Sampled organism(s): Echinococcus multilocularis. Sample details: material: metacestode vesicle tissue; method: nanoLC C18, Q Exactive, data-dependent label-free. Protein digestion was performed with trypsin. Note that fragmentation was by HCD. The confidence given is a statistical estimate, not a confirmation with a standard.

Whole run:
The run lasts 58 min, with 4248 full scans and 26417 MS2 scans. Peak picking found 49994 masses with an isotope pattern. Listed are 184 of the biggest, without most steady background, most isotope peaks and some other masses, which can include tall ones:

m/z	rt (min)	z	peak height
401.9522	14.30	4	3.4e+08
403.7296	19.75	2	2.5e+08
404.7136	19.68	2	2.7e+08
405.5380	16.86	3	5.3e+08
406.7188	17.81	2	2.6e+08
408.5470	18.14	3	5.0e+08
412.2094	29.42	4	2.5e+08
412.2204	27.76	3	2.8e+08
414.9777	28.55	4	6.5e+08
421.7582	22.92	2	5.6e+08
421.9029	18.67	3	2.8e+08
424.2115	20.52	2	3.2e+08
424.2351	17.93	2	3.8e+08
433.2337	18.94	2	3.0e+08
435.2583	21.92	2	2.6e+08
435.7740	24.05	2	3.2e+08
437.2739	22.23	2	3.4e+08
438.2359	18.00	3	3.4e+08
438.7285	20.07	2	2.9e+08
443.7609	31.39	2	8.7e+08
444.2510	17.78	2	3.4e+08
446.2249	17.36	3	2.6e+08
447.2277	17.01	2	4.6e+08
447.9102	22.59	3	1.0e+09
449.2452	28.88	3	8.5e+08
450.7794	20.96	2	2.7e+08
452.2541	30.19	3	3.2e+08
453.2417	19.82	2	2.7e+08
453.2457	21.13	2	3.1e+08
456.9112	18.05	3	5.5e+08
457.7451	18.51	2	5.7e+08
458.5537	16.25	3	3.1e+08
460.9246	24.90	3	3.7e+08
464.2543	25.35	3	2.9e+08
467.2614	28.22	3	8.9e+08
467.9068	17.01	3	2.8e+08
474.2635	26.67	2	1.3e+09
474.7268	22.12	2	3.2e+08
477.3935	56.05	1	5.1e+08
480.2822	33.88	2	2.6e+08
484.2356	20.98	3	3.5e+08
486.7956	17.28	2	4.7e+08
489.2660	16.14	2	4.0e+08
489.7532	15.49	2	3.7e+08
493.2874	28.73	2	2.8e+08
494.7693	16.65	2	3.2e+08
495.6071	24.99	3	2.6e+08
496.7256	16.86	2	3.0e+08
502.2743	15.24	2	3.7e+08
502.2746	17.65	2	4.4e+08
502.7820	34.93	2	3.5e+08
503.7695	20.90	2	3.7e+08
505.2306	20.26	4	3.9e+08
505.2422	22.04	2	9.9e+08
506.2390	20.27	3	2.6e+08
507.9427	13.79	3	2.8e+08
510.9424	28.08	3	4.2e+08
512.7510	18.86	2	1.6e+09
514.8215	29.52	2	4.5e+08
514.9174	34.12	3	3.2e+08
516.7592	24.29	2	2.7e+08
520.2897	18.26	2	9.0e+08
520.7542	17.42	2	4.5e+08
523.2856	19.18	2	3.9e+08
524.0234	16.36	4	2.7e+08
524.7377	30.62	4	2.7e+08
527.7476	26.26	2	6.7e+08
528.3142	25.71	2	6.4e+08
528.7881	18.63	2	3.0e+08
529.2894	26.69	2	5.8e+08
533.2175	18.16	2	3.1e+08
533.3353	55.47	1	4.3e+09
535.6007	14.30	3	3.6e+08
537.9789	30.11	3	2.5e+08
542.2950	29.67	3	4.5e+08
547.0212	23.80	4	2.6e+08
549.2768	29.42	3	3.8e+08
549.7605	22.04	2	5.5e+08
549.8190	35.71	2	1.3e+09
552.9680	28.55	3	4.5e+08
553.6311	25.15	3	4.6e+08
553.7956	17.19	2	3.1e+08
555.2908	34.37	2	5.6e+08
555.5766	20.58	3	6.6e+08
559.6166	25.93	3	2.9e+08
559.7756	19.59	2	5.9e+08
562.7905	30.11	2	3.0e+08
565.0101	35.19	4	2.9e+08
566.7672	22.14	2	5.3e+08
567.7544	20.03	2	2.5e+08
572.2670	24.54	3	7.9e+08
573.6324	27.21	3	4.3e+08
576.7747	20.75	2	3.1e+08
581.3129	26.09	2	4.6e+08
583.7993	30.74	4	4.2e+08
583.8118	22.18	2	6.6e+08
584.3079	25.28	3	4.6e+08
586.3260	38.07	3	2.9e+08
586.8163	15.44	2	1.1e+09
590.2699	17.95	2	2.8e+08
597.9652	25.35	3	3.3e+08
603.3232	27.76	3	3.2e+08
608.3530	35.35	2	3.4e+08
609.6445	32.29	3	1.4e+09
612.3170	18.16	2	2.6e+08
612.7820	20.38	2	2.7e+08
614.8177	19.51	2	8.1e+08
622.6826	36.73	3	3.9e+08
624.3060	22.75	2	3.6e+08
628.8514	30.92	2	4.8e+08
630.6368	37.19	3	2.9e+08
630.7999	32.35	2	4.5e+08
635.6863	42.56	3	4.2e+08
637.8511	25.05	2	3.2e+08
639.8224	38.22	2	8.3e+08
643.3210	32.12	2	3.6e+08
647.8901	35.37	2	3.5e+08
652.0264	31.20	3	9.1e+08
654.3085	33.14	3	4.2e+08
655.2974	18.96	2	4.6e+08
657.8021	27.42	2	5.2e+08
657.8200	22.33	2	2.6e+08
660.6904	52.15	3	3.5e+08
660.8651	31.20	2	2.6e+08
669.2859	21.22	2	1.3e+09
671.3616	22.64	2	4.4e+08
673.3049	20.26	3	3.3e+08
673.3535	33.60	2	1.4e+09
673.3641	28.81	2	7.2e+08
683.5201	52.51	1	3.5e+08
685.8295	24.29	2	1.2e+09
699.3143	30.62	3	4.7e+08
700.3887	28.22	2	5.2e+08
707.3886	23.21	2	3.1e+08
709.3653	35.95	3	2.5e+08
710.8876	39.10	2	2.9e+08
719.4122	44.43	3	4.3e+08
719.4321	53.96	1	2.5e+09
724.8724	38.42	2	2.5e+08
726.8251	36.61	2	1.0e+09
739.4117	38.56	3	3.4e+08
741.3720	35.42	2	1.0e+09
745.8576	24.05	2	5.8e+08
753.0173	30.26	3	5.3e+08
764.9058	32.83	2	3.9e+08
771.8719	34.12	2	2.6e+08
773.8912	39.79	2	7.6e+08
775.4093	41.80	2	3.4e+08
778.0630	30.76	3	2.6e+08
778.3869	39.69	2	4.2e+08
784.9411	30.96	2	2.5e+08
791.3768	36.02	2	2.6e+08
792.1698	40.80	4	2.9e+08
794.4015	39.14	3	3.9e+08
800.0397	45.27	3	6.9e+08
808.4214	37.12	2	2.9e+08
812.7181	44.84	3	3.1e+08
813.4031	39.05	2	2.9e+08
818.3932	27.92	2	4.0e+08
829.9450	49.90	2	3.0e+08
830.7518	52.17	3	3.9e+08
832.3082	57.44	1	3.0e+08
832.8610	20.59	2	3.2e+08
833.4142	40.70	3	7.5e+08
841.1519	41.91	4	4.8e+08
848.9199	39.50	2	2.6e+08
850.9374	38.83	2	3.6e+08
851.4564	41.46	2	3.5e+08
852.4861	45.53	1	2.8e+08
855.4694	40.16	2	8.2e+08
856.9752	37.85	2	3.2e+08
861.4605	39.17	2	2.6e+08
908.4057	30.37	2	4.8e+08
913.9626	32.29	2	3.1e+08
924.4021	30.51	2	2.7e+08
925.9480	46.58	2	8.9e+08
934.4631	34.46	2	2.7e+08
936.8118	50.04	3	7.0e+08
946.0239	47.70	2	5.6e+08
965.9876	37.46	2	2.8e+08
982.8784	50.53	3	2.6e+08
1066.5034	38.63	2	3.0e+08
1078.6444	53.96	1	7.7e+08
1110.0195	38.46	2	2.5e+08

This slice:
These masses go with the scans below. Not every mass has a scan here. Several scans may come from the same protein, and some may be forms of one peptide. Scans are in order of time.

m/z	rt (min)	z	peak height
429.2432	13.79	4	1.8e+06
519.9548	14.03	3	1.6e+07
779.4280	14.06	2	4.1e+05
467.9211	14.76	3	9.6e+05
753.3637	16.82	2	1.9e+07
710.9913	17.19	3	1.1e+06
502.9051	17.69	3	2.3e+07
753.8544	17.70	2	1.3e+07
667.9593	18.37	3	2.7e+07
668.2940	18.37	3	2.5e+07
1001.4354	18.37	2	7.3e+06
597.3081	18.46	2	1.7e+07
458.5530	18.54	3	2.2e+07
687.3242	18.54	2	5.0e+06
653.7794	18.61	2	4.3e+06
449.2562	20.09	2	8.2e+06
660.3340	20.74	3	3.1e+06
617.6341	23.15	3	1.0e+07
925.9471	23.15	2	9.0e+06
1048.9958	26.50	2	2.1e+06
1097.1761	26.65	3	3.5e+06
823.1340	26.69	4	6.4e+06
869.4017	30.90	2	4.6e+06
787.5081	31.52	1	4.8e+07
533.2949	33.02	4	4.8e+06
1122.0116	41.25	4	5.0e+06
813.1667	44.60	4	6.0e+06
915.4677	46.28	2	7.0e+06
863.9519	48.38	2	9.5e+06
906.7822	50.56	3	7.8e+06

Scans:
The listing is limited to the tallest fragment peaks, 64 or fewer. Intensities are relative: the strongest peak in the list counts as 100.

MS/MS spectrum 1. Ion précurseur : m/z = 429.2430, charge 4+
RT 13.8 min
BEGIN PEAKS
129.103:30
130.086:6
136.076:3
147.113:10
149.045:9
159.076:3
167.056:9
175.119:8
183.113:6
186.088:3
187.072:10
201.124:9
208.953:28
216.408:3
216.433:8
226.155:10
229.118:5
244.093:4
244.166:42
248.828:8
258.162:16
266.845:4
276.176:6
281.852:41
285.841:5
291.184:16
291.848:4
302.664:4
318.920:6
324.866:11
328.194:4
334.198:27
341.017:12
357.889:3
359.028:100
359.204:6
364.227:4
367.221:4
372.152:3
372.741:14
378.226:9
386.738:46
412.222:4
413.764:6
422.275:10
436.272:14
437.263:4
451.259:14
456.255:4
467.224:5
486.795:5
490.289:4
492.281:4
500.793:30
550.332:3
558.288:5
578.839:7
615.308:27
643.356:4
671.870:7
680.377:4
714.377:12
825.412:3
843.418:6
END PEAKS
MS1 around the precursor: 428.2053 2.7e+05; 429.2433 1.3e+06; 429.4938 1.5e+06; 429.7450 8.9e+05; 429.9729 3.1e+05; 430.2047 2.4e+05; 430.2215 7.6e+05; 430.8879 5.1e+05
Putative IDs:
1. RRPKPHVEVGEGQPK 0.99
Protein: Nuclease sensitive element binding protein (EmuJ_000490500, A0A068Y5S9)
Peak annotations: b6^2+ at 386.738, y2 at 244.166, b8^2+ at 500.793, y1-H2O at 129.103, y6 at 615.308, b8^3+ at 334.198, b7^3+ at 291.184, b6^3+ at 258.162, b7^2+ at 436.272, y7 at 714.377, y2-H2O at 226.155, internal GE at 187.072, y1 at 147.113, b6-NH3^2+ at 378.226, internal VE-CO at 201.124, b10^2+ at 578.839, b12^2+ at 671.870, y8 at 843.418, y1-NH3 at 130.086, internal VE at 229.118, y5 at 558.288, internal GEG at 244.093, b9^3+ at 367.221, b11^2+ at 643.356, b8-NH3^2+ at 492.281, y4-NH3 at 412.222, y8-H2O at 825.412, internal GE-CO at 159.076, internal GQ at 186.088, b9^2+ at 550.332, internal GEGQ at 372.152

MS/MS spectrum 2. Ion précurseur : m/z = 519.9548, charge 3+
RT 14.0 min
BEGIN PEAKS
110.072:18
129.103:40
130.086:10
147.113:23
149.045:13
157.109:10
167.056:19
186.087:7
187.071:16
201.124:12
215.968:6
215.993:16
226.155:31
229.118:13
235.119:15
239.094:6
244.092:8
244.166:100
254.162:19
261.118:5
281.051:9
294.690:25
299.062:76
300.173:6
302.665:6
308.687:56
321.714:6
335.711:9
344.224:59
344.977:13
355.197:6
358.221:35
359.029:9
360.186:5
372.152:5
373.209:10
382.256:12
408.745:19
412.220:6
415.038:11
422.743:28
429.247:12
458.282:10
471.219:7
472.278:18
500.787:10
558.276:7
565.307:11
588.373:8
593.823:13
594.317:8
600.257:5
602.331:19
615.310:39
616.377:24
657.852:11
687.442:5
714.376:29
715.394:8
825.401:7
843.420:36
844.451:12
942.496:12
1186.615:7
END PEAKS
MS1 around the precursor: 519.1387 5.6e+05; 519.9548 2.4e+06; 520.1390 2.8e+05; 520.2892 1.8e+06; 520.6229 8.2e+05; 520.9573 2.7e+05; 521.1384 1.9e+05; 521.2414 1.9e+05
Against scan 1, the neutral mass is about 156.10 Da lighter. Shared peaks include that scan's y1, y2, y6, y7 and y8. Moved by the same mass, divided by the ion's charge: that scan's b6^2+ to 308.687 (b5^2+ here), b7^2+ to 358.221 (b6^2+ here), b8^2+ to 422.743 (b7^2+ here), b9^2+ to 472.278 (b8^2+ here), b10^2+ to 500.787 (b9^2+ here).
Putative IDs:
1. RPKPHVEVGEGQPK 0.99
Protein: Nuclease sensitive element binding protein (EmuJ_000490500, A0A068Y5S9)
Peak annotations: y2 at 244.166, b5^2+ at 308.687, y1-H2O at 129.103, y6 at 615.310, y8 at 843.420, b6^2+ at 358.221, y2-H2O at 226.155, y7 at 714.376, b7^2+ at 422.743, b5 at 616.377, y1 at 147.113, b2 at 254.162, immonium H at 110.072, b8^2+ at 472.278, internal GE at 187.071, internal PH at 235.119, b11^2+ at 593.823, internal VE at 229.118, y4 at 429.247, b3 at 382.256, y9 at 942.496, internal VE-CO at 201.124, b12^2+ at 657.852, b10^2+ at 565.307, b9^2+ at 500.787, y1-NH3 at 130.086, a5 at 588.373, internal GEG at 244.092, internal GQ at 186.087, y8-H2O at 825.401, b11 at 1186.615, b5-NH3^2+ at 300.173, y4-NH3 at 412.220, y3-NH3 at 355.197, internal GEGQ at 372.152

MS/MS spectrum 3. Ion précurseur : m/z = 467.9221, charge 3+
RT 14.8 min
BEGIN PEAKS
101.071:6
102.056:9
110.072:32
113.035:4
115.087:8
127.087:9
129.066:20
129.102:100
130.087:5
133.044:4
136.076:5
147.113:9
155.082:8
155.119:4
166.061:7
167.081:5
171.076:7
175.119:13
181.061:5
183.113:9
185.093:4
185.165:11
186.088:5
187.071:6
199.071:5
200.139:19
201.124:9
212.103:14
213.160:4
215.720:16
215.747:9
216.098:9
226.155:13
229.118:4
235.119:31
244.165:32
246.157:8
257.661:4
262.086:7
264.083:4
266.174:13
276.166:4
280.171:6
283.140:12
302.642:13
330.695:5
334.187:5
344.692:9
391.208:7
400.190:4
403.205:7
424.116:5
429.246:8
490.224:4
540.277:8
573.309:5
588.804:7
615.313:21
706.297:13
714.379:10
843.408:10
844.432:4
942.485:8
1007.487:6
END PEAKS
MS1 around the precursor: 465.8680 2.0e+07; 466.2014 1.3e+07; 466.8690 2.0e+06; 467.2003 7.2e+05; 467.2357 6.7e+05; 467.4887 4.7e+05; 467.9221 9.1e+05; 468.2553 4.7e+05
Against scan 2, the neutral mass is about 156.10 Da lighter. Shared peaks include scan 2's y1, y2, y4, y6, y7 and y9. Shifted by that mass, divided by the ion's charge: that scan's b3 to 226.155 (b2 here), b6^2+ to 280.171 (b5^2+ here), b7^2+ to 344.692 (b6^2+ here).
Putative IDs:
1. PKPHVEVGEGQPK 0.99
Protein: Nuclease sensitive element binding protein (EmuJ_000490500, A0A068Y5S9)
Peak annotations: y1-H2O at 129.102, y2 at 244.165, immonium H at 110.072, y6 at 615.313, b2 at 226.155, internal GQP at 283.140, y7 at 714.379, immonium E at 102.056, b6^2+ at 344.692, y1 at 147.113, y4 at 429.246, y10^2+ at 540.277, y9 at 942.485, y11^2+ at 588.804, immonium Q at 101.071, b5^2+ at 280.171, internal PHV at 334.187, y1-NH3 at 130.087

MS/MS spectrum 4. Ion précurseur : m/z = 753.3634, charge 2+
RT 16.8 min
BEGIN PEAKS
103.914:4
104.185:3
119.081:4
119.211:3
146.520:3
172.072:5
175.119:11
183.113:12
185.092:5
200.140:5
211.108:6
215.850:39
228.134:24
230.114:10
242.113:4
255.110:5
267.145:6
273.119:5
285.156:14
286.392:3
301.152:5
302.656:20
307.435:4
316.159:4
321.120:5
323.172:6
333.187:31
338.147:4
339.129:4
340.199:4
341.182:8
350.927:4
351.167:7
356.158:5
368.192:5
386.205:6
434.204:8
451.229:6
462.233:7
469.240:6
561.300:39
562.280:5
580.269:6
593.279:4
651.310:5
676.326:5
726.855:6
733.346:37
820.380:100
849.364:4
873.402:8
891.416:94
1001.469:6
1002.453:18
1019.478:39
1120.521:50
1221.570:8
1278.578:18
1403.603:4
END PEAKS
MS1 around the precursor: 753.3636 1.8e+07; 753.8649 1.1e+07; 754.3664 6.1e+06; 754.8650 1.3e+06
Putative IDs:
1. LNGTTQASGDVEGTR 0.99
Protein: Nuclease sensitive element binding protein (EmuJ_000490500, A0A068Y5S9)
Peak annotations: y8 at 820.380, y9 at 891.416, y11 at 1120.521, y5 at 561.300, y10 at 1019.478, y7 at 733.346, y3 at 333.187, b2 at 228.134, y10-NH3 at 1002.453, y13 at 1278.578, b3 at 285.156, y1 at 175.119, internal TQ at 230.114, y12 at 1221.570, y9-H2O at 873.402, y4 at 462.233, b4 at 386.205, y10-H2O at 1001.469, b5-H2O at 469.240, b3-H2O at 267.145, b2-NH3 at 211.108, a2 at 200.140, internal TQA at 301.152, internal NGT-H2O at 255.110, internal NGT at 273.119, y6 at 676.326, internal NG at 172.072, b4-H2O at 368.192, y3-NH3 at 316.159

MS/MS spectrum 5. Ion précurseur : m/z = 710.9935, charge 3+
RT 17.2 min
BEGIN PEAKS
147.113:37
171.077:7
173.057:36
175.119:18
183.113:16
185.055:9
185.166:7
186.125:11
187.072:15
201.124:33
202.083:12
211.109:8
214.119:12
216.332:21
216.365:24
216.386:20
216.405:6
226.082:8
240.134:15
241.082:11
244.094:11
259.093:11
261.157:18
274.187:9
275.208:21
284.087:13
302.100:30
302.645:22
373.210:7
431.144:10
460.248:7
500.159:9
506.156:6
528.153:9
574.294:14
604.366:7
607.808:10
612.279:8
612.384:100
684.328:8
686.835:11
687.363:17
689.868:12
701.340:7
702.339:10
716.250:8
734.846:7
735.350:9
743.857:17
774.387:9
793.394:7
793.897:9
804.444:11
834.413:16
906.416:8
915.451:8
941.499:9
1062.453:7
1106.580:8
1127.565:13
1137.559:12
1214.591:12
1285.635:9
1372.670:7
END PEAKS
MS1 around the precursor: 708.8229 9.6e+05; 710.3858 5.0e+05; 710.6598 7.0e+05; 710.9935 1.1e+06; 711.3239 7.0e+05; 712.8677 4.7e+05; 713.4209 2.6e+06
Putative IDs:
1. DGEENVNSASGEHAESLEKK with an M+1 precursor 0.98
Protein: Nuclease sensitive element binding protein (EmuJ_000490500, A0A068Y5S9)
Peak annotations: y1 at 147.113, b2 at 173.057, b3 at 302.100, y2 at 275.208, y14^2+ at 743.857, b3-H2O at 284.087, y10 at 1127.565, y11 at 1214.591, y13^2+ at 686.835, y7 at 804.444, b4 at 431.144, y11^2+ at 607.808, y12 at 1285.635, b5-NH3 at 528.153, y14-NH3^2+ at 735.350, y8 at 941.499, y15^2+ isotope at 793.897, y17-NH3^2+ at 906.416, y5 at 604.366, y15^2+ at 793.394, y14-H2O^2+ at 734.846, y13 at 1372.670

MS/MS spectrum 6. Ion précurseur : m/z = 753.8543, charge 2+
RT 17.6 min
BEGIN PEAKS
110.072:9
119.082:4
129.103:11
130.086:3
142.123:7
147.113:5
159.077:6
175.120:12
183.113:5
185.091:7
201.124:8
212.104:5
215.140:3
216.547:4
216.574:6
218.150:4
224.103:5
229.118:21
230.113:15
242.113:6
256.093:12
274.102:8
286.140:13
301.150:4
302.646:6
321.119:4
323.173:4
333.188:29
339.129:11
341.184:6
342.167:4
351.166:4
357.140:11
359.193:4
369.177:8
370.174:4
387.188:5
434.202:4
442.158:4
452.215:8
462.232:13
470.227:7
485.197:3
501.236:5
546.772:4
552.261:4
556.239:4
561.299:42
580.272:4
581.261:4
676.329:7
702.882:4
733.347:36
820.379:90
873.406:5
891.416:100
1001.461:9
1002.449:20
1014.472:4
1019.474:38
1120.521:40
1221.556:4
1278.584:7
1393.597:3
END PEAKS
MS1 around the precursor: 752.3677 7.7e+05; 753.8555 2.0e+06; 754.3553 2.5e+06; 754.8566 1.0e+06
Compared with scan 4, this peptide measures about 0.98 Da heavier. The peaks in common include scan 4's y5, y6, y7, y8, y9, y10, y11 and y13. Shifted by that mass: that scan's b2 to 229.118, b3 to 286.140, b4 to 387.188.
Putative IDs:
1. LN[Deamidated]GTTQASGDVEGTR 0.98
Protein: Nuclease sensitive element binding protein (EmuJ_000490500, A0A068Y5S9)
Peak annotations: y9 at 891.416, y8 at 820.379, y5 at 561.299, y11 at 1120.521, y10 at 1019.474, y7 at 733.347, y3 at 333.188, b2 at 229.118, y10-NH3 at 1002.449, internal TQ at 230.113, y4 at 462.232, b3 at 286.140, y1 at 175.120, internal N[Deamidated]GT-H2O at 256.093, y10-H2O at 1001.461, internal N[Deamidated]GT at 274.102, b4-H2O at 369.177, a2 at 201.124, y6 at 676.329, b5-H2O at 470.227, y13 at 1278.584, internal GT at 159.077, b4 at 387.188, internal TQ-H2O at 212.104, y9-H2O at 873.406, y10-H2O^2+ at 501.236, a4 at 359.193, internal TQA at 301.150

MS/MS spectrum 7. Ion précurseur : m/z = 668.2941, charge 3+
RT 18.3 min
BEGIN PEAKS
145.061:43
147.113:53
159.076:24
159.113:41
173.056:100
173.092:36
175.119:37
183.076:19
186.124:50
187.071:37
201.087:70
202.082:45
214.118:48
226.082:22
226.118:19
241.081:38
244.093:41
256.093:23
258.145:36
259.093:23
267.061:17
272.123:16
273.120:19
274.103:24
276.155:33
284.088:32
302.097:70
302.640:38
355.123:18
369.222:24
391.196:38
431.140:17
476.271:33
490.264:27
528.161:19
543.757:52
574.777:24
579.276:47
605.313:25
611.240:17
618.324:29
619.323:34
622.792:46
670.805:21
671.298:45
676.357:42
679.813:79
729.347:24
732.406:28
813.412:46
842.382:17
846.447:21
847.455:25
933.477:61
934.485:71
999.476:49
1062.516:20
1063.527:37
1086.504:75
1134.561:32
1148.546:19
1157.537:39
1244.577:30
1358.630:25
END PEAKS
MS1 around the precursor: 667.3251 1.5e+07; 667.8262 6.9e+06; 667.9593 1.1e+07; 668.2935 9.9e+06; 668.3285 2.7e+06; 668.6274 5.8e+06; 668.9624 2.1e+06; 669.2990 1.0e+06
Putative IDs:
1. DGEENVNSASGEHAESLEK with an M+1 precursor 0.99
Protein: Nuclease sensitive element binding protein (EmuJ_000490500, A0A068Y5S9)
Peak annotations: b2 at 173.056, y13^2+ at 679.813, y10 at 1086.504, internal AE at 201.087, b3 at 302.097, y1 at 147.113, y10^2+ at 543.757, internal NV-CO at 186.124, y9 at 999.476, internal NV at 214.118, y11^2+ at 579.276, y12^2+ at 622.792, y7 at 813.412, internal NS at 202.082, y13-NH3^2+ at 671.298, a2 at 145.061, y6 at 676.357, internal EN at 244.093, y11 at 1157.537, internal EE-H2O at 241.081, internal GE at 187.071, y2-H2O at 258.145, internal AE-CO at 173.092, y2 at 276.155, y4 at 476.271, b3-H2O at 284.088, y12 at 1244.577, y13 at 1358.630, y5 at 605.313, y14^2+ at 729.347, a3 at 274.103, internal SA at 159.076, internal EE at 259.093, internal EN-H2O at 226.082, y13-H2O^2+ at 670.805, b5-NH3 at 528.161, internal NSA at 273.120, internal AE-H2O at 183.076, b4 at 431.140, y16-NH3^2+ at 842.382

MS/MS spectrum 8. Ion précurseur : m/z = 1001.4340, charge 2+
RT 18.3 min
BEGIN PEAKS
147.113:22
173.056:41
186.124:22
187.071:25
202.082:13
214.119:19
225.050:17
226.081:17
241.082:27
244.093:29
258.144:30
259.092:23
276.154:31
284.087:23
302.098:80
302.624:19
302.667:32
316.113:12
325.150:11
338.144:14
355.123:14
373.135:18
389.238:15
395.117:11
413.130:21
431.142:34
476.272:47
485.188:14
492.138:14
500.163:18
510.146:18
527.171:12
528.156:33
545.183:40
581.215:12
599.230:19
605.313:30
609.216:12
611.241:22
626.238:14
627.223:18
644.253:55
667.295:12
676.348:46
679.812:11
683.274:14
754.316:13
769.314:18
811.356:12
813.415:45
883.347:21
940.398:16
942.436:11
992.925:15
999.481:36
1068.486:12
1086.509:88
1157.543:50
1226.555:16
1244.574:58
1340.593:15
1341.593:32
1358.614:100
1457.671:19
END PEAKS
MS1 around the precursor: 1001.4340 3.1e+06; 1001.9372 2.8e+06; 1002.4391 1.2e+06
Putative IDs:
1. DGEENVNSASGEHAESLEK 0.99
Protein: Nuclease sensitive element binding protein (EmuJ_000490500, A0A068Y5S9)
Peak annotations: y13 at 1358.614, y10 at 1086.509, b3 at 302.098, y12 at 1244.574, b6 at 644.253, y11 at 1157.543, y4 at 476.272, y6 at 676.348, y7 at 813.415, b2 at 173.056, b5 at 545.183, y9 at 999.481, b4 at 431.142, b5-NH3 at 528.156, y13-NH3 at 1341.593, y2 at 276.154, y5 at 605.313, y2-H2O at 258.144, internal EN at 244.093, internal EE-H2O at 241.082, internal GE at 187.071, b3-H2O at 284.087, internal EE at 259.092, internal NV-CO at 186.124, y1 at 147.113, b4-H2O at 413.130, internal NV at 214.119, y14 at 1457.671, b6-NH3 at 627.223, internal EEN at 373.135, internal EN-H2O at 226.081, y12-H2O at 1226.555, parent-NH3^2+ at 992.925, y3 at 389.238, y13-H2O at 1340.593, b6-H2O at 626.238, internal EHA at 338.144, internal EEN-H2O at 355.123, internal NS at 202.082, b5-H2O at 527.171, y10-H2O at 1068.486, internal GEE at 316.113, y13^2+ at 679.812

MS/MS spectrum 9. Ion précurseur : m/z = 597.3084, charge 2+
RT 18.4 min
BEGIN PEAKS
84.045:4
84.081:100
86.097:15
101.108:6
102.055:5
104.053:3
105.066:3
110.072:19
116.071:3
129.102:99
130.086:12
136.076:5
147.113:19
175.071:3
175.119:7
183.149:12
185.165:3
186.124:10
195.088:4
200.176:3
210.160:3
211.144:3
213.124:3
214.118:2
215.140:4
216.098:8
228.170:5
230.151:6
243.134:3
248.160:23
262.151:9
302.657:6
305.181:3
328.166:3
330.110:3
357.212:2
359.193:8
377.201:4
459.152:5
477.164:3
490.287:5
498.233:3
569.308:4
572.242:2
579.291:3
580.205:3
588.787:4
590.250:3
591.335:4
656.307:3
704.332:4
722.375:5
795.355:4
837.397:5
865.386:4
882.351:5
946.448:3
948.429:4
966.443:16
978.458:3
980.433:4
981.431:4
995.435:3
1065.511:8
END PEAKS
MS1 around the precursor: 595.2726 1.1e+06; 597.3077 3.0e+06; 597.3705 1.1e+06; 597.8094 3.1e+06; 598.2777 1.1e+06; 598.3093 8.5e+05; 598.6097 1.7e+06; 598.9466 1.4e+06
Putative IDs:
1. KVEDMTLETK 0.99
Protein: Nuclease sensitive element binding protein (EmuJ_000490500, A0A068Y5S9)
Peak annotations: immonium K-NH3 at 84.081, y1-H2O at 129.102, y2 at 248.160, y1 at 147.113, y8 at 966.443, immonium L/I at 86.097, y1-NH3 at 130.086, y9 at 1065.511, y3-H2O at 359.193, a1 at 101.108, y2-H2O at 230.151, y4 at 490.287, y6 at 722.375, immonium E at 102.055, y7 at 837.397, b2 at 228.170, immonium E-H2O at 84.045, b6 at 704.332, y8-H2O at 948.429, y5 at 591.335, y3 at 377.201, internal EDMT at 477.164, a2 at 200.176, b8 at 946.448, b2-H2O at 210.160, immonium M at 104.053, b2-NH3 at 211.144, b3 at 357.212

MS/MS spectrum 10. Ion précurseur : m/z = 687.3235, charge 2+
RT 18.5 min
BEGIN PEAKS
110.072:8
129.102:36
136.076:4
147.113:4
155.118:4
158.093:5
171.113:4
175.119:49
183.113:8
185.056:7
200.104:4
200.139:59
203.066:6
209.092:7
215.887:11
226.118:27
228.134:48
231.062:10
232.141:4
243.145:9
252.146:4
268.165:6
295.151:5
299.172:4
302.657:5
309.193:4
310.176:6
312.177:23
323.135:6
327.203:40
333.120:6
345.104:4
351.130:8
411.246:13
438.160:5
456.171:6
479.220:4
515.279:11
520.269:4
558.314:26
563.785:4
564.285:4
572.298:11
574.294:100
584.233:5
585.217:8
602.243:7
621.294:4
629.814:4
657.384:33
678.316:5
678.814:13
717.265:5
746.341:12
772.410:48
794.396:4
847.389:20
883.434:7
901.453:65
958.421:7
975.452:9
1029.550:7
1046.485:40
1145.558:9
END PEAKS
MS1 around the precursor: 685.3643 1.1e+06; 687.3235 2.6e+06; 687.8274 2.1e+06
Putative IDs:
1. DDNKEDVFVHR 0.99
Protein: Nuclease sensitive element binding protein (EmuJ_000490500, A0A068Y5S9)
Peak annotations: y7 at 901.453, y1 at 175.119, y6 at 772.410, y5 at 657.384, y4 at 558.314, y2 at 312.177, y3 at 411.246, parent-NH3^2+ at 678.814, y9^2+ at 572.298, y8^2+ at 515.279, b2 at 231.062, internal NK at 243.145, immonium H at 110.072, b5-NH3 at 585.217, b5 at 602.243, y7-H2O at 883.434, y8 at 1029.550, b4-NH3 at 456.171, a2 at 203.066, y2-NH3 at 295.151, b6 at 717.265, y1-NH3 at 158.093, parent-H2O^2+ at 678.316, b5-H2O at 584.233, y10^2+ at 629.814, y10-NH3^2+ at 621.294, b3 at 345.104, y9-NH3^2+ isotope at 564.285, y9-NH3^2+ at 563.785

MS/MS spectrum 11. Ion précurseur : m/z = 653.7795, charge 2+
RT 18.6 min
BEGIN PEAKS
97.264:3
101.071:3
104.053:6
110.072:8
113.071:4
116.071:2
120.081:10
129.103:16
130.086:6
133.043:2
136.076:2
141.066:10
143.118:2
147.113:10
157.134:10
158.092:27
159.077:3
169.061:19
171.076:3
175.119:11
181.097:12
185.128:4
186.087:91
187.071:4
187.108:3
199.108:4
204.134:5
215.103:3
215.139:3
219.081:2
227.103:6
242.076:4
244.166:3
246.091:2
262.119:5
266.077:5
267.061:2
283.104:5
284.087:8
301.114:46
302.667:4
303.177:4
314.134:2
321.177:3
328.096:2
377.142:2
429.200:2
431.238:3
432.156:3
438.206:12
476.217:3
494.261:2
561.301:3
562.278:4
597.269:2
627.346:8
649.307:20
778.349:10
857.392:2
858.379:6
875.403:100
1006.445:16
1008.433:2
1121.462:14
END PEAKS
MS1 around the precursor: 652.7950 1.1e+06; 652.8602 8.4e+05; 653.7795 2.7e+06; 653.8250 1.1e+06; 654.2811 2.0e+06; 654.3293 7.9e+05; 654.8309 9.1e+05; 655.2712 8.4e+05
Putative IDs:
1. NADMPESMQQR 0.99
Protein: Dynein light chain (EmuJ_000940500, A0A068YH99)
Peak annotations: y7 at 875.403, b2 at 186.087, b3 at 301.114, a2 at 158.092, y5 at 649.307, b2-NH3 at 169.061, y8 at 1006.445, y9 at 1121.462, y7^2+ at 438.206, y1 at 175.119, y6 at 778.349, b3-NH3 at 284.087, immonium M at 104.053, y7-NH3 at 858.379, internal PE at 227.103, b3-H2O at 283.104, internal PE-CO at 199.108, internal AD at 187.071, y4 at 562.278, y2 at 303.177, y3 at 431.238, internal AD-CO at 159.077, b4 at 432.156, immonium Q at 101.071, internal PES at 314.134, y7-H2O at 857.392, y7-H2O^2+ at 429.200, internal SM at 219.081

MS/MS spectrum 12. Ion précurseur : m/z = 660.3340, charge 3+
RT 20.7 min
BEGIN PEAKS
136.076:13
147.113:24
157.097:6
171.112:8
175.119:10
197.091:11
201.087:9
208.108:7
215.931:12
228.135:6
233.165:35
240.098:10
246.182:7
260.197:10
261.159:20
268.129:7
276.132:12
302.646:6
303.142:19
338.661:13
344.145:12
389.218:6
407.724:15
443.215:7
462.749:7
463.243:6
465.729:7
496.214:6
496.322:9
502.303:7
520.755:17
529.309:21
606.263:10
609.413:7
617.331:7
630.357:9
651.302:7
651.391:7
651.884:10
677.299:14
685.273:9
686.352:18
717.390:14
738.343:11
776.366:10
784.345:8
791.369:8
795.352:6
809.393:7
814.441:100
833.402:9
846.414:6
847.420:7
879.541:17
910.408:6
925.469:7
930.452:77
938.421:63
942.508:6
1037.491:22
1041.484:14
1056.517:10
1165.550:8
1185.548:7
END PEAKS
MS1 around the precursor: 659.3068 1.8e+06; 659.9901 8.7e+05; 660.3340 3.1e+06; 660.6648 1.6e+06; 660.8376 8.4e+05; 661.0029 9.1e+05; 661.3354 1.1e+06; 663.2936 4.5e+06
Putative IDs:
1. [Acetyl]-TAEVAHSAEVQPSTPERK 0.99
Protein: Nuclease sensitive element binding protein (EmuJ_000490500, A0A068Y5S9)
Peak annotations: y7 at 814.441, b9 at 938.421, y1 at 147.113, b10 at 1037.491, y4 at 529.309, y7^2+ at 407.724, y6 at 717.390, b3 at 344.145, b2-H2O at 197.091, b7 at 738.343, internal AE at 201.087, y5 at 630.357, internal VA at 171.112, b11 at 1165.550, b8-H2O at 791.369, b4 at 443.215, y8-NH3 at 925.469, y8-H2O^2+ at 462.749, y8-NH3^2+ at 463.243, internal VQ at 228.135, y8 at 942.508

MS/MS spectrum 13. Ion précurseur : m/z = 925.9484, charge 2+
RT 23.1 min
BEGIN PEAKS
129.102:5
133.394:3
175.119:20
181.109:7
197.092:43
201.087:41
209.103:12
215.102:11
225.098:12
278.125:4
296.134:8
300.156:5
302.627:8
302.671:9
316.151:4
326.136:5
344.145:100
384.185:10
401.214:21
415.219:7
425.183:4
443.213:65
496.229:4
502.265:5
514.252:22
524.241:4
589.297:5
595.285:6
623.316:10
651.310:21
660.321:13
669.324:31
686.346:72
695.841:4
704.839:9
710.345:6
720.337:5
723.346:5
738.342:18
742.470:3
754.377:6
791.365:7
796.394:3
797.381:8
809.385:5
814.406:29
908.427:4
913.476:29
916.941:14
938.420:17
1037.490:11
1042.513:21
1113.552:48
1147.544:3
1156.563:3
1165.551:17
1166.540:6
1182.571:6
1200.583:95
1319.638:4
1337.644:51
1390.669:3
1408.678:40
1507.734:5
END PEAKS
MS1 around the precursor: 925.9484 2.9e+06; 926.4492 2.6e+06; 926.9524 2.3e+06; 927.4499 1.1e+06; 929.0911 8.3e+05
Against scan 12, this peptide measures about 128.10 Da lighter. Shared peaks include scan 12's b3, b4, b7, b9, b10 and b11. Shifted by that mass: scan 12's y4 to 401.214 (y3 here), y5 to 502.265 (y4 here), y6 to 589.297 (y5 here), y7 to 686.346 (y6 here), y8 to 814.406 (y7 here).
Putative IDs:
1. [Acetyl]-TAEVAHSAEVQPSTPER 0.99
Protein: Nuclease sensitive element binding protein (EmuJ_000490500, A0A068Y5S9)
Peak annotations: b3 at 344.145, y11 at 1200.583, y6 at 686.346, b4 at 443.213, y12 at 1337.644, y10 at 1113.552, b2-H2O at 197.092, internal AE at 201.087, y13 at 1408.678, y12^2+ at 669.324, y8 at 913.476, y7 at 814.406, b5 at 514.252, y9 at 1042.513, b6 at 651.310, y3 at 401.214, y1 at 175.119, b7 at 738.342, b11 at 1165.551, b9 at 938.420, parent-H2O^2+ at 916.941, y12-H2O^2+ at 660.321, internal AH at 209.103, internal HS at 225.098, b10 at 1037.490, b2 at 215.102, a6 at 623.316, y3-NH3 at 384.185, y13^2+ at 704.839, internal AHS at 296.134, y7-NH3 at 797.381, b8-H2O at 791.365, internal AH-CO at 181.109, a4 at 415.219, y14^2+ at 754.377, y11-H2O at 1182.571, a7 at 710.345, b3-H2O at 326.136, y4 at 502.265, y5 at 589.297, b8 at 809.385, internal AEV at 300.156, b7-H2O at 720.337, internal AHS-H2O at 278.125, y13-H2O^2+ at 695.841, y12-H2O at 1319.638, a3 at 316.151, y7-H2O at 796.394, y13-H2O at 1390.669, b11-H2O at 1147.544

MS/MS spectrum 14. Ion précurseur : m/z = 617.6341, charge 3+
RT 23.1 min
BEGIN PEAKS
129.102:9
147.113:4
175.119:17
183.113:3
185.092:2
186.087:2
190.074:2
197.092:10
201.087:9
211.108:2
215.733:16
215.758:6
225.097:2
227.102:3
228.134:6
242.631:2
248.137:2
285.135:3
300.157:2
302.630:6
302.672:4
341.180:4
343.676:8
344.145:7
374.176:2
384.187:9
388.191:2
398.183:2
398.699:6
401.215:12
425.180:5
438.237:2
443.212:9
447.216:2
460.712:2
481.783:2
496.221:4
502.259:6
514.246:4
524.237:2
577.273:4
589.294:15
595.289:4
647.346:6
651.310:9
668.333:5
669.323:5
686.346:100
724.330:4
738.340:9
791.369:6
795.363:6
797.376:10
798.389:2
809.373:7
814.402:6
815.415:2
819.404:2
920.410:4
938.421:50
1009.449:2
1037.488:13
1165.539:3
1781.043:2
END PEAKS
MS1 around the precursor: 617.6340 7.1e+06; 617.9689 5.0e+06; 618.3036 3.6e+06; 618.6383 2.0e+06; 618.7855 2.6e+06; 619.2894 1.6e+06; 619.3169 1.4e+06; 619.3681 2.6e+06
Same neutral mass as scan 13, in a different charge state and at about the same time. The peaks in common include scan 13's b11, y1, y3, y4, y5, y6, y7 and y12^2+.
Putative IDs:
1. [Acetyl]-TAEVAHSAEVQPSTPER 0.99
Protein: Nuclease sensitive element binding protein (EmuJ_000490500, A0A068Y5S9)
Peak annotations: y6 at 686.346, b9 at 938.421, y1 at 175.119, y5 at 589.294, b10 at 1037.488, y3 at 401.215, b2-H2O at 197.092, y7-NH3 at 797.376, b6 at 651.310, y3-NH3 at 384.187, internal AE at 201.087, b7 at 738.340, b4 at 443.212, y6^2+ at 343.676, b3 at 344.145, b8 at 809.373, b8-H2O at 791.369, internal VQ at 228.134, y7 at 814.402, y7-H2O^2+ at 398.699, y4 at 502.259, internal HSAE at 425.180, y6-H2O at 668.333, y12^2+ at 669.323, b9-H2O at 920.410, b5 at 514.246, b11 at 1165.539, internal PE at 227.102, b9-H2O^2+ at 460.712, internal AEV at 300.157, internal PS at 185.092, internal HS at 225.097, y4-H2O^2+ at 242.631

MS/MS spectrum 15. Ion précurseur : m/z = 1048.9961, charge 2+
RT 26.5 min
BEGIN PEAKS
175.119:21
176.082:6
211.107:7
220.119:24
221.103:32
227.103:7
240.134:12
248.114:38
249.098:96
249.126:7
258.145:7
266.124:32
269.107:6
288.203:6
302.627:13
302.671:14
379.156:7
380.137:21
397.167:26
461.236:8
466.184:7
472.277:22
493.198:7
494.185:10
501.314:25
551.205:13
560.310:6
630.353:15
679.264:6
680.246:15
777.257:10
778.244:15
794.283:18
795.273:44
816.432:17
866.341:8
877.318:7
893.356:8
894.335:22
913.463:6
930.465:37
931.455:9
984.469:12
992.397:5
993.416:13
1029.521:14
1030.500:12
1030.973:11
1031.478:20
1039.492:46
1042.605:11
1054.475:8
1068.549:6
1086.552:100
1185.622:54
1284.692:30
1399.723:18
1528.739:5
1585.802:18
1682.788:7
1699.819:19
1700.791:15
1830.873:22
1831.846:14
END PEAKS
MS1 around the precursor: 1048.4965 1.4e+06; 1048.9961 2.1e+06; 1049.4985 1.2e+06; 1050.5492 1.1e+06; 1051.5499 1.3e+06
Putative IDs:
1. QHMNGEDVVGVNGEEGGVLR with an M+1 precursor 0.99
Protein: Nuclease sensitive element binding protein (EmuJ_000490500, A0A068Y5S9)
Peak annotations: y11 at 1086.552, b2-NH3 at 249.098, y12 at 1185.622, parent-H2O^2+ at 1039.492, b7-NH3 at 795.273, b2-H2O at 248.114, y9 at 930.465, b2 at 266.124, y13 at 1284.692, b3 at 397.167, y5 at 501.314, y18 at 1830.873, b8-NH3 at 894.335, y1 at 175.119, b3-NH3 at 380.137, y17 at 1699.819, b7-H2O at 794.283, y14 at 1399.723, y16 at 1585.802, y8 at 816.432, y6 at 630.353, b6-NH3 at 680.246, y10 at 1029.521, b5-NH3 at 551.205, b9-NH3 at 993.416, y19^2+ at 984.469, b4-NH3 at 494.185, b8-H2O at 893.356, y17-NH3 at 1682.788, b3-H2O at 379.156, b4-H2O at 493.198, b6-H2O at 679.264, y2 at 288.203, internal HM at 269.107, y11-H2O at 1068.549, y15 at 1528.739

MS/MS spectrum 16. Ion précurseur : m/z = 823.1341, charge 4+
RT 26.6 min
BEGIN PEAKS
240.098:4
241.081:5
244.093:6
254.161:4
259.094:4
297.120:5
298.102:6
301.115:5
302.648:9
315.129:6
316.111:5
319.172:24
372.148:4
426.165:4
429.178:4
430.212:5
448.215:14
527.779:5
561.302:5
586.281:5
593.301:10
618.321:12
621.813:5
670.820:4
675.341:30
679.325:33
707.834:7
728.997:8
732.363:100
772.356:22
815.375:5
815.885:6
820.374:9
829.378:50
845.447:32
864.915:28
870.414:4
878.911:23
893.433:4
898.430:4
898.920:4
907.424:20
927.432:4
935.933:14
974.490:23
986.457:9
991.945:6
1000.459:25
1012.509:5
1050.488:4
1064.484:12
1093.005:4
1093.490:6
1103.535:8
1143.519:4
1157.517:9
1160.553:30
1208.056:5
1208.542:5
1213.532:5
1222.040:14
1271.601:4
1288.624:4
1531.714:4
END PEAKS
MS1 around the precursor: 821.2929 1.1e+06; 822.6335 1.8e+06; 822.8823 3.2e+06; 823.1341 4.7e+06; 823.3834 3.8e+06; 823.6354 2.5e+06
Putative IDs:
1. RPFRPSQNAMGDGENVGGEQGEELGGGLEGSR with an M+2 precursor 0.99
Protein: Nuclease sensitive element binding protein (EmuJ_000490500, A0A068Y5S9)
Peak annotations: y8 at 732.363, b15^2+ at 829.378, b12^2+ at 679.325, y9 at 845.447, y7 at 675.341, y12 at 1160.553, b19^2+ at 1000.459, y3 at 319.172, y10 at 974.490, b16^2+ at 878.911, b14^2+ at 772.356, b17^2+ at 907.424, y4 at 448.215, b23^2+ at 1222.040, b18^2+ at 935.933, y6 at 618.321, b20^2+ at 1064.484, b10^2+ at 593.301, b22^2+ at 1157.517, b15-H2O^2+ at 820.374, b21^3+ at 728.997, y11 at 1103.535, b13^2+ at 707.834, internal EN at 244.093, y17^2+ at 815.885, b19-NH3^2+ at 991.945, internal GEE-H2O at 298.102, internal GEQ at 315.129, internal GEE at 316.111, b16^3+ at 586.281, internal GEQ-H2O at 297.120, b9^2+ at 527.779, y5 at 561.302, internal GEN at 301.115, internal EE-H2O at 241.081, b23-NH3^2+ at 1213.532, b11^2+ at 621.813, y13 at 1288.624, y12-NH3 at 1143.519, b2 at 254.161, internal EE at 259.094

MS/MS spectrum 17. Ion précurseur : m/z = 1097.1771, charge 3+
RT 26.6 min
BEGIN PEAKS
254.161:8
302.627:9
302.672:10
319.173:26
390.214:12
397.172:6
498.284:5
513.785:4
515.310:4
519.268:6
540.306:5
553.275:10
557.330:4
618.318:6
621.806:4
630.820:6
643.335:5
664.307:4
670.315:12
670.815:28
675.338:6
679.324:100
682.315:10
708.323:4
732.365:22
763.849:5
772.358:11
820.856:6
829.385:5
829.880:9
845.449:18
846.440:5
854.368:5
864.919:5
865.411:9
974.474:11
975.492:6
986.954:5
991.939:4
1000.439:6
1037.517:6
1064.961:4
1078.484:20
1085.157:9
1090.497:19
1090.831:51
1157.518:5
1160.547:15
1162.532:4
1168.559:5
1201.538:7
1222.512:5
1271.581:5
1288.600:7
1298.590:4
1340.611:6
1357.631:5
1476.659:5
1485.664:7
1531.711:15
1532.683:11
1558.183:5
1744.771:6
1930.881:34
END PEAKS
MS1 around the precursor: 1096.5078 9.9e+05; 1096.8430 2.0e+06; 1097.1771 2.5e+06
Putative IDs:
1. RPFRPSQNAMGDGENVGGEQGEELGGGLEGSR with an M+2 precursor 0.90
Protein: Nuclease sensitive element binding protein (EmuJ_000490500, A0A068Y5S9)
Peak annotations: b12^2+ at 679.324, parent-NH3^3+ at 1090.831, y20 at 1930.881, b12-NH3^2+ at 670.815, y3 at 319.173, y8 at 732.365, parent-H2O^3+ at 1090.497, y9 at 845.449, y16 at 1531.711, y12 at 1160.547, b12-H2O^2+ at 670.315, b14^2+ at 772.358, y10 at 974.474, b15^2+ isotope at 829.880, b2 at 254.161, y13 at 1288.600, y7 at 675.338, b15-NH3^2+ at 820.856, b9-NH3 at 1037.517, b12-NH3 at 1340.611, y6 at 618.318, b19^2+ at 1000.439, b9-NH3^2+ at 519.268, b15^2+ at 829.385, y13-NH3 at 1271.581, b22^2+ at 1157.518, b14-NH3^2+ at 763.849, b10-NH3 at 1168.559, b29-NH3^2+ at 1476.659, internal PFRP at 498.284, b12 at 1357.631, b4-NH3 at 540.306, b11^2+ at 621.806, b25-NH3^2+ at 1298.590, b4 at 557.330, b19-NH3^2+ at 991.939

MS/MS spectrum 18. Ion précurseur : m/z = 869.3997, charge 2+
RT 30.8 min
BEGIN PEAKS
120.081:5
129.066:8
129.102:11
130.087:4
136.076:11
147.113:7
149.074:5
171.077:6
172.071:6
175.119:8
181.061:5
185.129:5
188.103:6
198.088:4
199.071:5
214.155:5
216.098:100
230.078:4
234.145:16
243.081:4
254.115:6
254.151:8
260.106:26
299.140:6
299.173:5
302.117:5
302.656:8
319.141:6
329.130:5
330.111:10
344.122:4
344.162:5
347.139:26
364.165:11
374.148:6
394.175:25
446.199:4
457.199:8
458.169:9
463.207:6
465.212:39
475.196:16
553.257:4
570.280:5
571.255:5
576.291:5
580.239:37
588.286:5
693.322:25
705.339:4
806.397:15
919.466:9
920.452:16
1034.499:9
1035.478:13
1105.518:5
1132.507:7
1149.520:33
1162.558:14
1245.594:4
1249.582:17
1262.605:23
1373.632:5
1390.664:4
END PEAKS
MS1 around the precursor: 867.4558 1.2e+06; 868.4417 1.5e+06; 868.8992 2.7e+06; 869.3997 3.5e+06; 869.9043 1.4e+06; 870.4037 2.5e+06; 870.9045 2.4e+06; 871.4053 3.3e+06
Putative IDs:
1. TNMQINDNLLDAC[Carbamidomethyl]SK with an M+1 precursor 0.99
Protein: GDP-L-fucose synthase (EmuJ_000476900, A0A068Y5G1)
Peak annotations: b2 at 216.098, y4 at 465.212, y5 at 580.239, y10 at 1149.520, internal MQ at 260.106, b3 at 347.139, y6 at 693.322, y3 at 394.175, y11 at 1262.605, b4 at 475.196, y8 at 920.452, y2 at 234.145, y9 at 1035.478, y1-H2O at 129.102, b3-NH3 at 330.111, b4-NH3 at 458.169, y1 at 147.113, a3 at 319.141, a2 at 188.103, internal NMQ at 374.148, b3-H2O at 329.130, b2-NH3 at 199.071, b5-NH3 at 571.255, b5 at 588.286, y12-NH3 at 1373.632, b2-H2O at 198.088, internal ND at 230.078, y1-NH3 at 130.087, internal NDN at 344.122, y12 at 1390.664

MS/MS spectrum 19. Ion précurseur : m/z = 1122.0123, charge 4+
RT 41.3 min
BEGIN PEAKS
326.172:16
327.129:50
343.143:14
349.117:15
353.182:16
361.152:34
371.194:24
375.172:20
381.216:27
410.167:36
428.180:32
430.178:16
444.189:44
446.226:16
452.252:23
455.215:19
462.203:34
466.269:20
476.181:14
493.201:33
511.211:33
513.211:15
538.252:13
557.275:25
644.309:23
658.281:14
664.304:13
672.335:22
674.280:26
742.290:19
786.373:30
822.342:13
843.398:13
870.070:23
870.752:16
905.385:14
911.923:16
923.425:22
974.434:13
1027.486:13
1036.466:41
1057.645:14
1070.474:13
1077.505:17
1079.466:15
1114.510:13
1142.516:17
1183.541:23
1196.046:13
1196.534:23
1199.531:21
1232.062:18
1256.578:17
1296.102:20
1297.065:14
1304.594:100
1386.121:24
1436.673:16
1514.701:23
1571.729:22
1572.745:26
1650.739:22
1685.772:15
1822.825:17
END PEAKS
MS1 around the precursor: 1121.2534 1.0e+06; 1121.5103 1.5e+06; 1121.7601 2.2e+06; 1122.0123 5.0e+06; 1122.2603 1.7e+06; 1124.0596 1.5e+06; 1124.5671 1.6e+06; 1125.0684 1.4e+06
Putative IDs:
1. TISC[Carbamidomethyl]LSTC[Carbamidomethyl]IFPDNTTYPIDETMVHNGPPHFSNYGYAYAK with an M+3 precursor 0.80
2. TISC[Carbamidomethyl]LSTC[Carbamidomethyl]IFPDN[Deamidated]TTYPIDETMVHNGPPHFSNYGYAYAK with an M+2 precursor 0.10
Protein: GDP-L-fucose synthase (EmuJ_000476900, A0A068Y5G1)
Peak annotations for the first candidate: y23^2+ at 1304.594, internal PDN at 327.129, b4-H2O at 444.189, b9 at 1036.466, b4 at 462.203, internal ISC[Carbamidomethyl] at 361.152, internal PDNT at 428.180, y14^2+ at 786.373, y3 at 381.216, y14 isotope at 1572.745, b5-H2O at 557.275, y24^2+ at 1386.121, y23^3+ at 870.070, b10 at 1183.541, y13 at 1514.701, y4 at 452.252, b6-H2O at 644.309, y6 at 672.335, y14 at 1571.729, y21^2+ at 1199.531, y23-NH3^2+ at 1296.102, internal TC[Carbamidomethyl]I at 375.172, internal PIDE at 455.215, y16 at 1822.825, y19^2+ at 1077.505, internal PID at 326.172, y25^2+ at 1436.673, y16^2+ at 911.923, internal STC[Carbamidomethyl] at 349.117, y15 at 1685.772, internal ISC[Carbamidomethyl]-H2O at 343.143, b8-H2O at 905.385, y15^2+ at 843.398

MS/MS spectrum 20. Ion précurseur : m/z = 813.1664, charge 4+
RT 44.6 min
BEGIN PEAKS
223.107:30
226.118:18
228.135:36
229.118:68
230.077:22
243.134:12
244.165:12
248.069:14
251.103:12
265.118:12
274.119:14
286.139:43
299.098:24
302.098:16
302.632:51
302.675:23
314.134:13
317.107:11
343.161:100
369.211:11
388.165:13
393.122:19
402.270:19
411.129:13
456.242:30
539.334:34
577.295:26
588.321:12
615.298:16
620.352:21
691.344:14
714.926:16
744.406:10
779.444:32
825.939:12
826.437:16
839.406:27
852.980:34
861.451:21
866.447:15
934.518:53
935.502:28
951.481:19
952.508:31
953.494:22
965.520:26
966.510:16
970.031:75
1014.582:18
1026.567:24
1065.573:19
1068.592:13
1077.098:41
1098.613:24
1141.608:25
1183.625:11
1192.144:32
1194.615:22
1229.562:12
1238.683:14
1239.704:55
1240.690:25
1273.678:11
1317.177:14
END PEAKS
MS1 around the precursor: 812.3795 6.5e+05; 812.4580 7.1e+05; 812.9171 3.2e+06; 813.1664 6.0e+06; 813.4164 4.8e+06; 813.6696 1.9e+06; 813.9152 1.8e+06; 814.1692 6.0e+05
Putative IDs:
1. DINLC[Carbamidomethyl]SYTETLAYFESVRPTHVIHLAAK with an M+1 precursor 0.99
Protein: GDP-L-fucose synthase (EmuJ_000476900, A0A068Y5G1)
Peak annotations: b3 at 343.161, y17^2+ at 970.031, b2 at 229.118, y16^2+ at 934.518, y19^2+ at 1077.098, internal IN at 228.135, y15^2+ at 852.980, y5 at 539.334, y14^2+ at 779.444, y21^2+ at 1192.144, b4 at 456.242, internal SY-CO at 223.107, y20^2+ at 1141.608, y18^2+ at 1026.567, y4 at 402.270, y13^2+ at 714.926, internal LC[Carbamidomethyl] at 274.119, internal C[Carbamidomethyl]S at 248.069, y23^2+ at 1317.177, internal NLC[Carbamidomethyl] at 388.165, y19-NH3^2+ at 1068.592, internal SY at 251.103, internal YT at 265.118, y22^2+ at 1273.678, y21-NH3^2+ at 1183.625

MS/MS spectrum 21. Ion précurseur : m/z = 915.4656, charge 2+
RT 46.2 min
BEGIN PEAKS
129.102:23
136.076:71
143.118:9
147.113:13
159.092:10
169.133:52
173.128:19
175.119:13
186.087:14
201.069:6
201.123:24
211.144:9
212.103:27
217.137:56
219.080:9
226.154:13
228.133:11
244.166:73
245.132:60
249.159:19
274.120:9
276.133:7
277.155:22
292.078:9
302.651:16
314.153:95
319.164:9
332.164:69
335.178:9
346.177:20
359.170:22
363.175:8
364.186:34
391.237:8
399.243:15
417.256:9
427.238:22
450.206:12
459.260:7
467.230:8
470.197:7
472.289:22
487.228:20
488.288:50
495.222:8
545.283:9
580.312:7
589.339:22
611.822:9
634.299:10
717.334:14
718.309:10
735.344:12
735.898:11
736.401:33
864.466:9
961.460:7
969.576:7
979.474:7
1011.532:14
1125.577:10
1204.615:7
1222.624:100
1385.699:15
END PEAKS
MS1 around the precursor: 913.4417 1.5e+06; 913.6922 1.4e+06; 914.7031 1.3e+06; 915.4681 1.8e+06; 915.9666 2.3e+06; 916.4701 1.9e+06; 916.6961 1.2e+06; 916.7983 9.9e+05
Putative IDs:
1. LMSLYPNFQFTPFPK 0.99
Protein: GDP-L-fucose synthase (EmuJ_000476900, A0A068Y5G1)
Peak annotations: y10 at 1222.624, b3-H2O at 314.153, y2 at 244.166, immonium Y at 136.076, b3 at 332.164, b2 at 245.132, a2 at 217.137, y4 at 488.288, internal SLY at 364.186, y6 at 736.401, internal PN at 212.103, internal SL at 201.123, y1-H2O at 129.102, y5 at 589.339, internal PNF at 359.170, b4-H2O at 427.238, internal LY at 277.155, internal PNFQ at 487.228, internal FTP at 346.177, internal SL-CO at 173.128, internal LY-CO at 249.159, y11 at 1385.699, y8 at 1011.532, y1 at 147.113, y2-H2O at 226.154, internal PNFQFT at 735.344, internal PNFQF at 634.299, y9 at 1125.577, internal MS at 219.080, y10^2+ at 611.822, y7 at 864.466, y3 at 391.237, y10-H2O at 1204.615, internal FQ at 276.133, internal MS-H2O at 201.069

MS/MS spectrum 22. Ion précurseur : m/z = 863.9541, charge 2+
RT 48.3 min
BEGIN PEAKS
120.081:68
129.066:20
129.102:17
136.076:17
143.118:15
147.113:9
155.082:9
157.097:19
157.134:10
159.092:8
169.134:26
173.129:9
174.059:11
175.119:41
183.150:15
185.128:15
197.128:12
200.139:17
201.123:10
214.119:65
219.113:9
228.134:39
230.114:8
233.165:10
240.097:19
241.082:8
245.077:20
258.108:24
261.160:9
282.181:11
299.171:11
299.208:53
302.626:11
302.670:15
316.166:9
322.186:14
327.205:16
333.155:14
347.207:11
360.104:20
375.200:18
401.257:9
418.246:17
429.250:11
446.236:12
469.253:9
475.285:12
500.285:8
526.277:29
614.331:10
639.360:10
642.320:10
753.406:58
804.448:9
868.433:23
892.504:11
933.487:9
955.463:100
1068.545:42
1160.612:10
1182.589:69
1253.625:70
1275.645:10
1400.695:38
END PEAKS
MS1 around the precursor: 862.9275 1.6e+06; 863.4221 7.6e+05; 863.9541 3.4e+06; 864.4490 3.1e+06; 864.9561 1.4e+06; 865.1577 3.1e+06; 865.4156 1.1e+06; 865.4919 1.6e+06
Putative IDs:
1. VGGLFANLSDNLGFFR 0.90
Protein: GDP-L-fucose synthase (EmuJ_000476900, A0A068Y5G1)
Peak annotations: y8 at 955.463, y11 at 1253.625, y10 at 1182.589, immonium F at 120.081, b3 at 214.119, y6 at 753.406, a4 at 299.208, y9 at 1068.545, y1 at 175.119, internal NL at 228.134, y12 at 1400.695, y4 at 526.277, y7 at 868.433, b2 at 157.097, internal GGLF at 375.200, internal NL-CO at 200.139, a2 at 129.102, b4 at 327.205, internal FAN at 333.155, y2 at 322.186, internal LFAN at 446.236, internal ANL at 299.171, y5 at 639.360, b7-NH3 at 642.320, internal LF-CO at 233.165, internal LS at 201.123, internal LS-CO at 173.129, y3 at 469.253, internal FA at 219.113, internal LF at 261.160

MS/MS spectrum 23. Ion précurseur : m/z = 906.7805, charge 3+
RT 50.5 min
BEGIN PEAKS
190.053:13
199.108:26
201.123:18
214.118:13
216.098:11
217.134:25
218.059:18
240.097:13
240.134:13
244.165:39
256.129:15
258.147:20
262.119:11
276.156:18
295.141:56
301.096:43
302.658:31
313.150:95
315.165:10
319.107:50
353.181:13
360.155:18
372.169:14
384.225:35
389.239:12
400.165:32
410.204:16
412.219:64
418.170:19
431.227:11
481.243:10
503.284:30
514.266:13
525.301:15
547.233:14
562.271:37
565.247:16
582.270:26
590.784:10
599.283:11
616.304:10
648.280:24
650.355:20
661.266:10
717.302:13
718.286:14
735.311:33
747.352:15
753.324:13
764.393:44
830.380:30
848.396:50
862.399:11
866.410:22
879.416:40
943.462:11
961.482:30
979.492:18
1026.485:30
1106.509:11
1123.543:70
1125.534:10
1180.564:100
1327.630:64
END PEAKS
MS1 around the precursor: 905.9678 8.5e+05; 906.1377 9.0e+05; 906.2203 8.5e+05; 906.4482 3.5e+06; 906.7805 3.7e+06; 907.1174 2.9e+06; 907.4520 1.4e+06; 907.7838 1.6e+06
Putative IDs:
1. C[Carbamidomethyl]GTVFTSIIPTNVFGPFDNFNLEK with an M+1 precursor 0.95
Protein: GDP-L-fucose synthase (EmuJ_000476900, A0A068Y5G1)
Peak annotations: y10 at 1180.564, internal PTN at 313.150, y9 at 1123.543, internal PTNV at 412.219, y11 at 1327.630, internal PTN-H2O at 295.141, b3 at 319.107, b8-H2O at 848.396, y6 at 764.393, b3-H2O at 301.096, y7 at 879.416, y9^2+ at 562.271, b7-H2O at 735.311, b4-H2O at 400.165, b9-H2O at 961.482, y8 at 1026.485, y4 at 503.284, y10-NH3^2+ at 582.270, internal PT at 199.108, b6-H2O at 648.280, b8 at 866.410, y5 at 650.355, y2-H2O at 258.147, b4 at 418.170, y2 at 276.156, b2 at 218.059, internal TV at 201.123, b9 at 979.492, internal PFD at 360.155, b5 at 565.247, b5-H2O at 547.233, b7 at 753.324, internal NV at 214.118, y3 at 389.239, y9-NH3 at 1106.509, y7-NH3 at 862.399, internal TN at 216.098, internal NF at 262.119, y10^2+ at 590.784, internal PTNVFG at 616.304, internal TNV at 315.165

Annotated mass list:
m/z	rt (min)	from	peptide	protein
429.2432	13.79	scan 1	RRPKPHVEVGEGQPK	Nuclease sensitive element binding protein (A0A068Y5S9)
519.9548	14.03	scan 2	RPKPHVEVGEGQPK	Nuclease sensitive element binding protein (A0A068Y5S9)
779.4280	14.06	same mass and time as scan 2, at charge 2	RPKPHVEVGEGQPK	Nuclease sensitive element binding protein (A0A068Y5S9)
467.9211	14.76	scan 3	PKPHVEVGEGQPK	Nuclease sensitive element binding protein (A0A068Y5S9)
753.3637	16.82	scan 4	LNGTTQASGDVEGTR	Nuclease sensitive element binding protein (A0A068Y5S9)
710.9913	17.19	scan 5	DGEENVNSASGEHAESLEKK with an M+1 precursor	Nuclease sensitive element binding protein (A0A068Y5S9)
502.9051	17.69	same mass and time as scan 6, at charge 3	LN[Deamidated]GTTQASGDVEGTR	Nuclease sensitive element binding protein (A0A068Y5S9)
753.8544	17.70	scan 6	LN[Deamidated]GTTQASGDVEGTR	Nuclease sensitive element binding protein (A0A068Y5S9)
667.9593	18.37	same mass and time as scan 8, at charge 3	DGEENVNSASGEHAESLEK	Nuclease sensitive element binding protein (A0A068Y5S9)
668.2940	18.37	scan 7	DGEENVNSASGEHAESLEK with an M+1 precursor	Nuclease sensitive element binding protein (A0A068Y5S9)
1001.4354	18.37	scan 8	DGEENVNSASGEHAESLEK	Nuclease sensitive element binding protein (A0A068Y5S9)
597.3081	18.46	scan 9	KVEDMTLETK	Nuclease sensitive element binding protein (A0A068Y5S9)
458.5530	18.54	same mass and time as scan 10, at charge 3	DDNKEDVFVHR	Nuclease sensitive element binding protein (A0A068Y5S9)
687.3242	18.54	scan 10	DDNKEDVFVHR	Nuclease sensitive element binding protein (A0A068Y5S9)
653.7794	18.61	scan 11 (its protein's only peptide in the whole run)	NADMPESMQQR	Dynein light chain (A0A068YH99) (rests on one peptide)
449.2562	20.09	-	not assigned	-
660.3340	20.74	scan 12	[Acetyl]-TAEVAHSAEVQPSTPERK	Nuclease sensitive element binding protein (A0A068Y5S9)
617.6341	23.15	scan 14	[Acetyl]-TAEVAHSAEVQPSTPER	Nuclease sensitive element binding protein (A0A068Y5S9)
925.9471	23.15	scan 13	[Acetyl]-TAEVAHSAEVQPSTPER	Nuclease sensitive element binding protein (A0A068Y5S9)
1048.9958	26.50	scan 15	QHMNGEDVVGVNGEEGGVLR with an M+1 precursor	Nuclease sensitive element binding protein (A0A068Y5S9)
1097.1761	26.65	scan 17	RPFRPSQNAMGDGENVGGEQGEELGGGLEGSR with an M+2 precursor	Nuclease sensitive element binding protein (A0A068Y5S9)
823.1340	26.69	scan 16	RPFRPSQNAMGDGENVGGEQGEELGGGLEGSR with an M+2 precursor	Nuclease sensitive element binding protein (A0A068Y5S9)
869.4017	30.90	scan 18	TNMQINDNLLDAC[Carbamidomethyl]SK with an M+1 precursor	GDP-L-fucose synthase (A0A068Y5G1)
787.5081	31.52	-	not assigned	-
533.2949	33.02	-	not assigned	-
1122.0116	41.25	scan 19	TISC[Carbamidomethyl]LSTC[Carbamidomethyl]IFPDNTTYPIDETMVHNGPPHFSNYGYAYAK with an M+3 precursor (uncertain)	GDP-L-fucose synthase (A0A068Y5G1)
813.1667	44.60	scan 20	DINLC[Carbamidomethyl]SYTETLAYFESVRPTHVIHLAAK with an M+1 precursor	GDP-L-fucose synthase (A0A068Y5G1)
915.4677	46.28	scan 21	LMSLYPNFQFTPFPK	GDP-L-fucose synthase (A0A068Y5G1)
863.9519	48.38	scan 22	VGGLFANLSDNLGFFR	GDP-L-fucose synthase (A0A068Y5G1)
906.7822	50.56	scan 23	C[Carbamidomethyl]GTVFTSIIPTNVFGPFDNFNLEK with an M+1 precursor	GDP-L-fucose synthase (A0A068Y5G1)

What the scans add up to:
- Scans 1, 2, 3, 4, 5, 6, 7, 8, 9, 10, 12, 13, 14, 15, 16 and 17: 12 peptides of Nuclease sensitive element binding protein (EmuJ_000490500, A0A068Y5S9). These scans cover residues 2-19, 50-60, 110-139, 152-183, 209-228 and 262-290 of its 389 residues.
- Scans 18, 19, 20, 21, 22 and 23: 6 peptides of GDP-L-fucose synthase (EmuJ_000476900, A0A068Y5G1). These scans cover residues 60-118, 124-162, 176-199 and 303-317 of its 397 residues.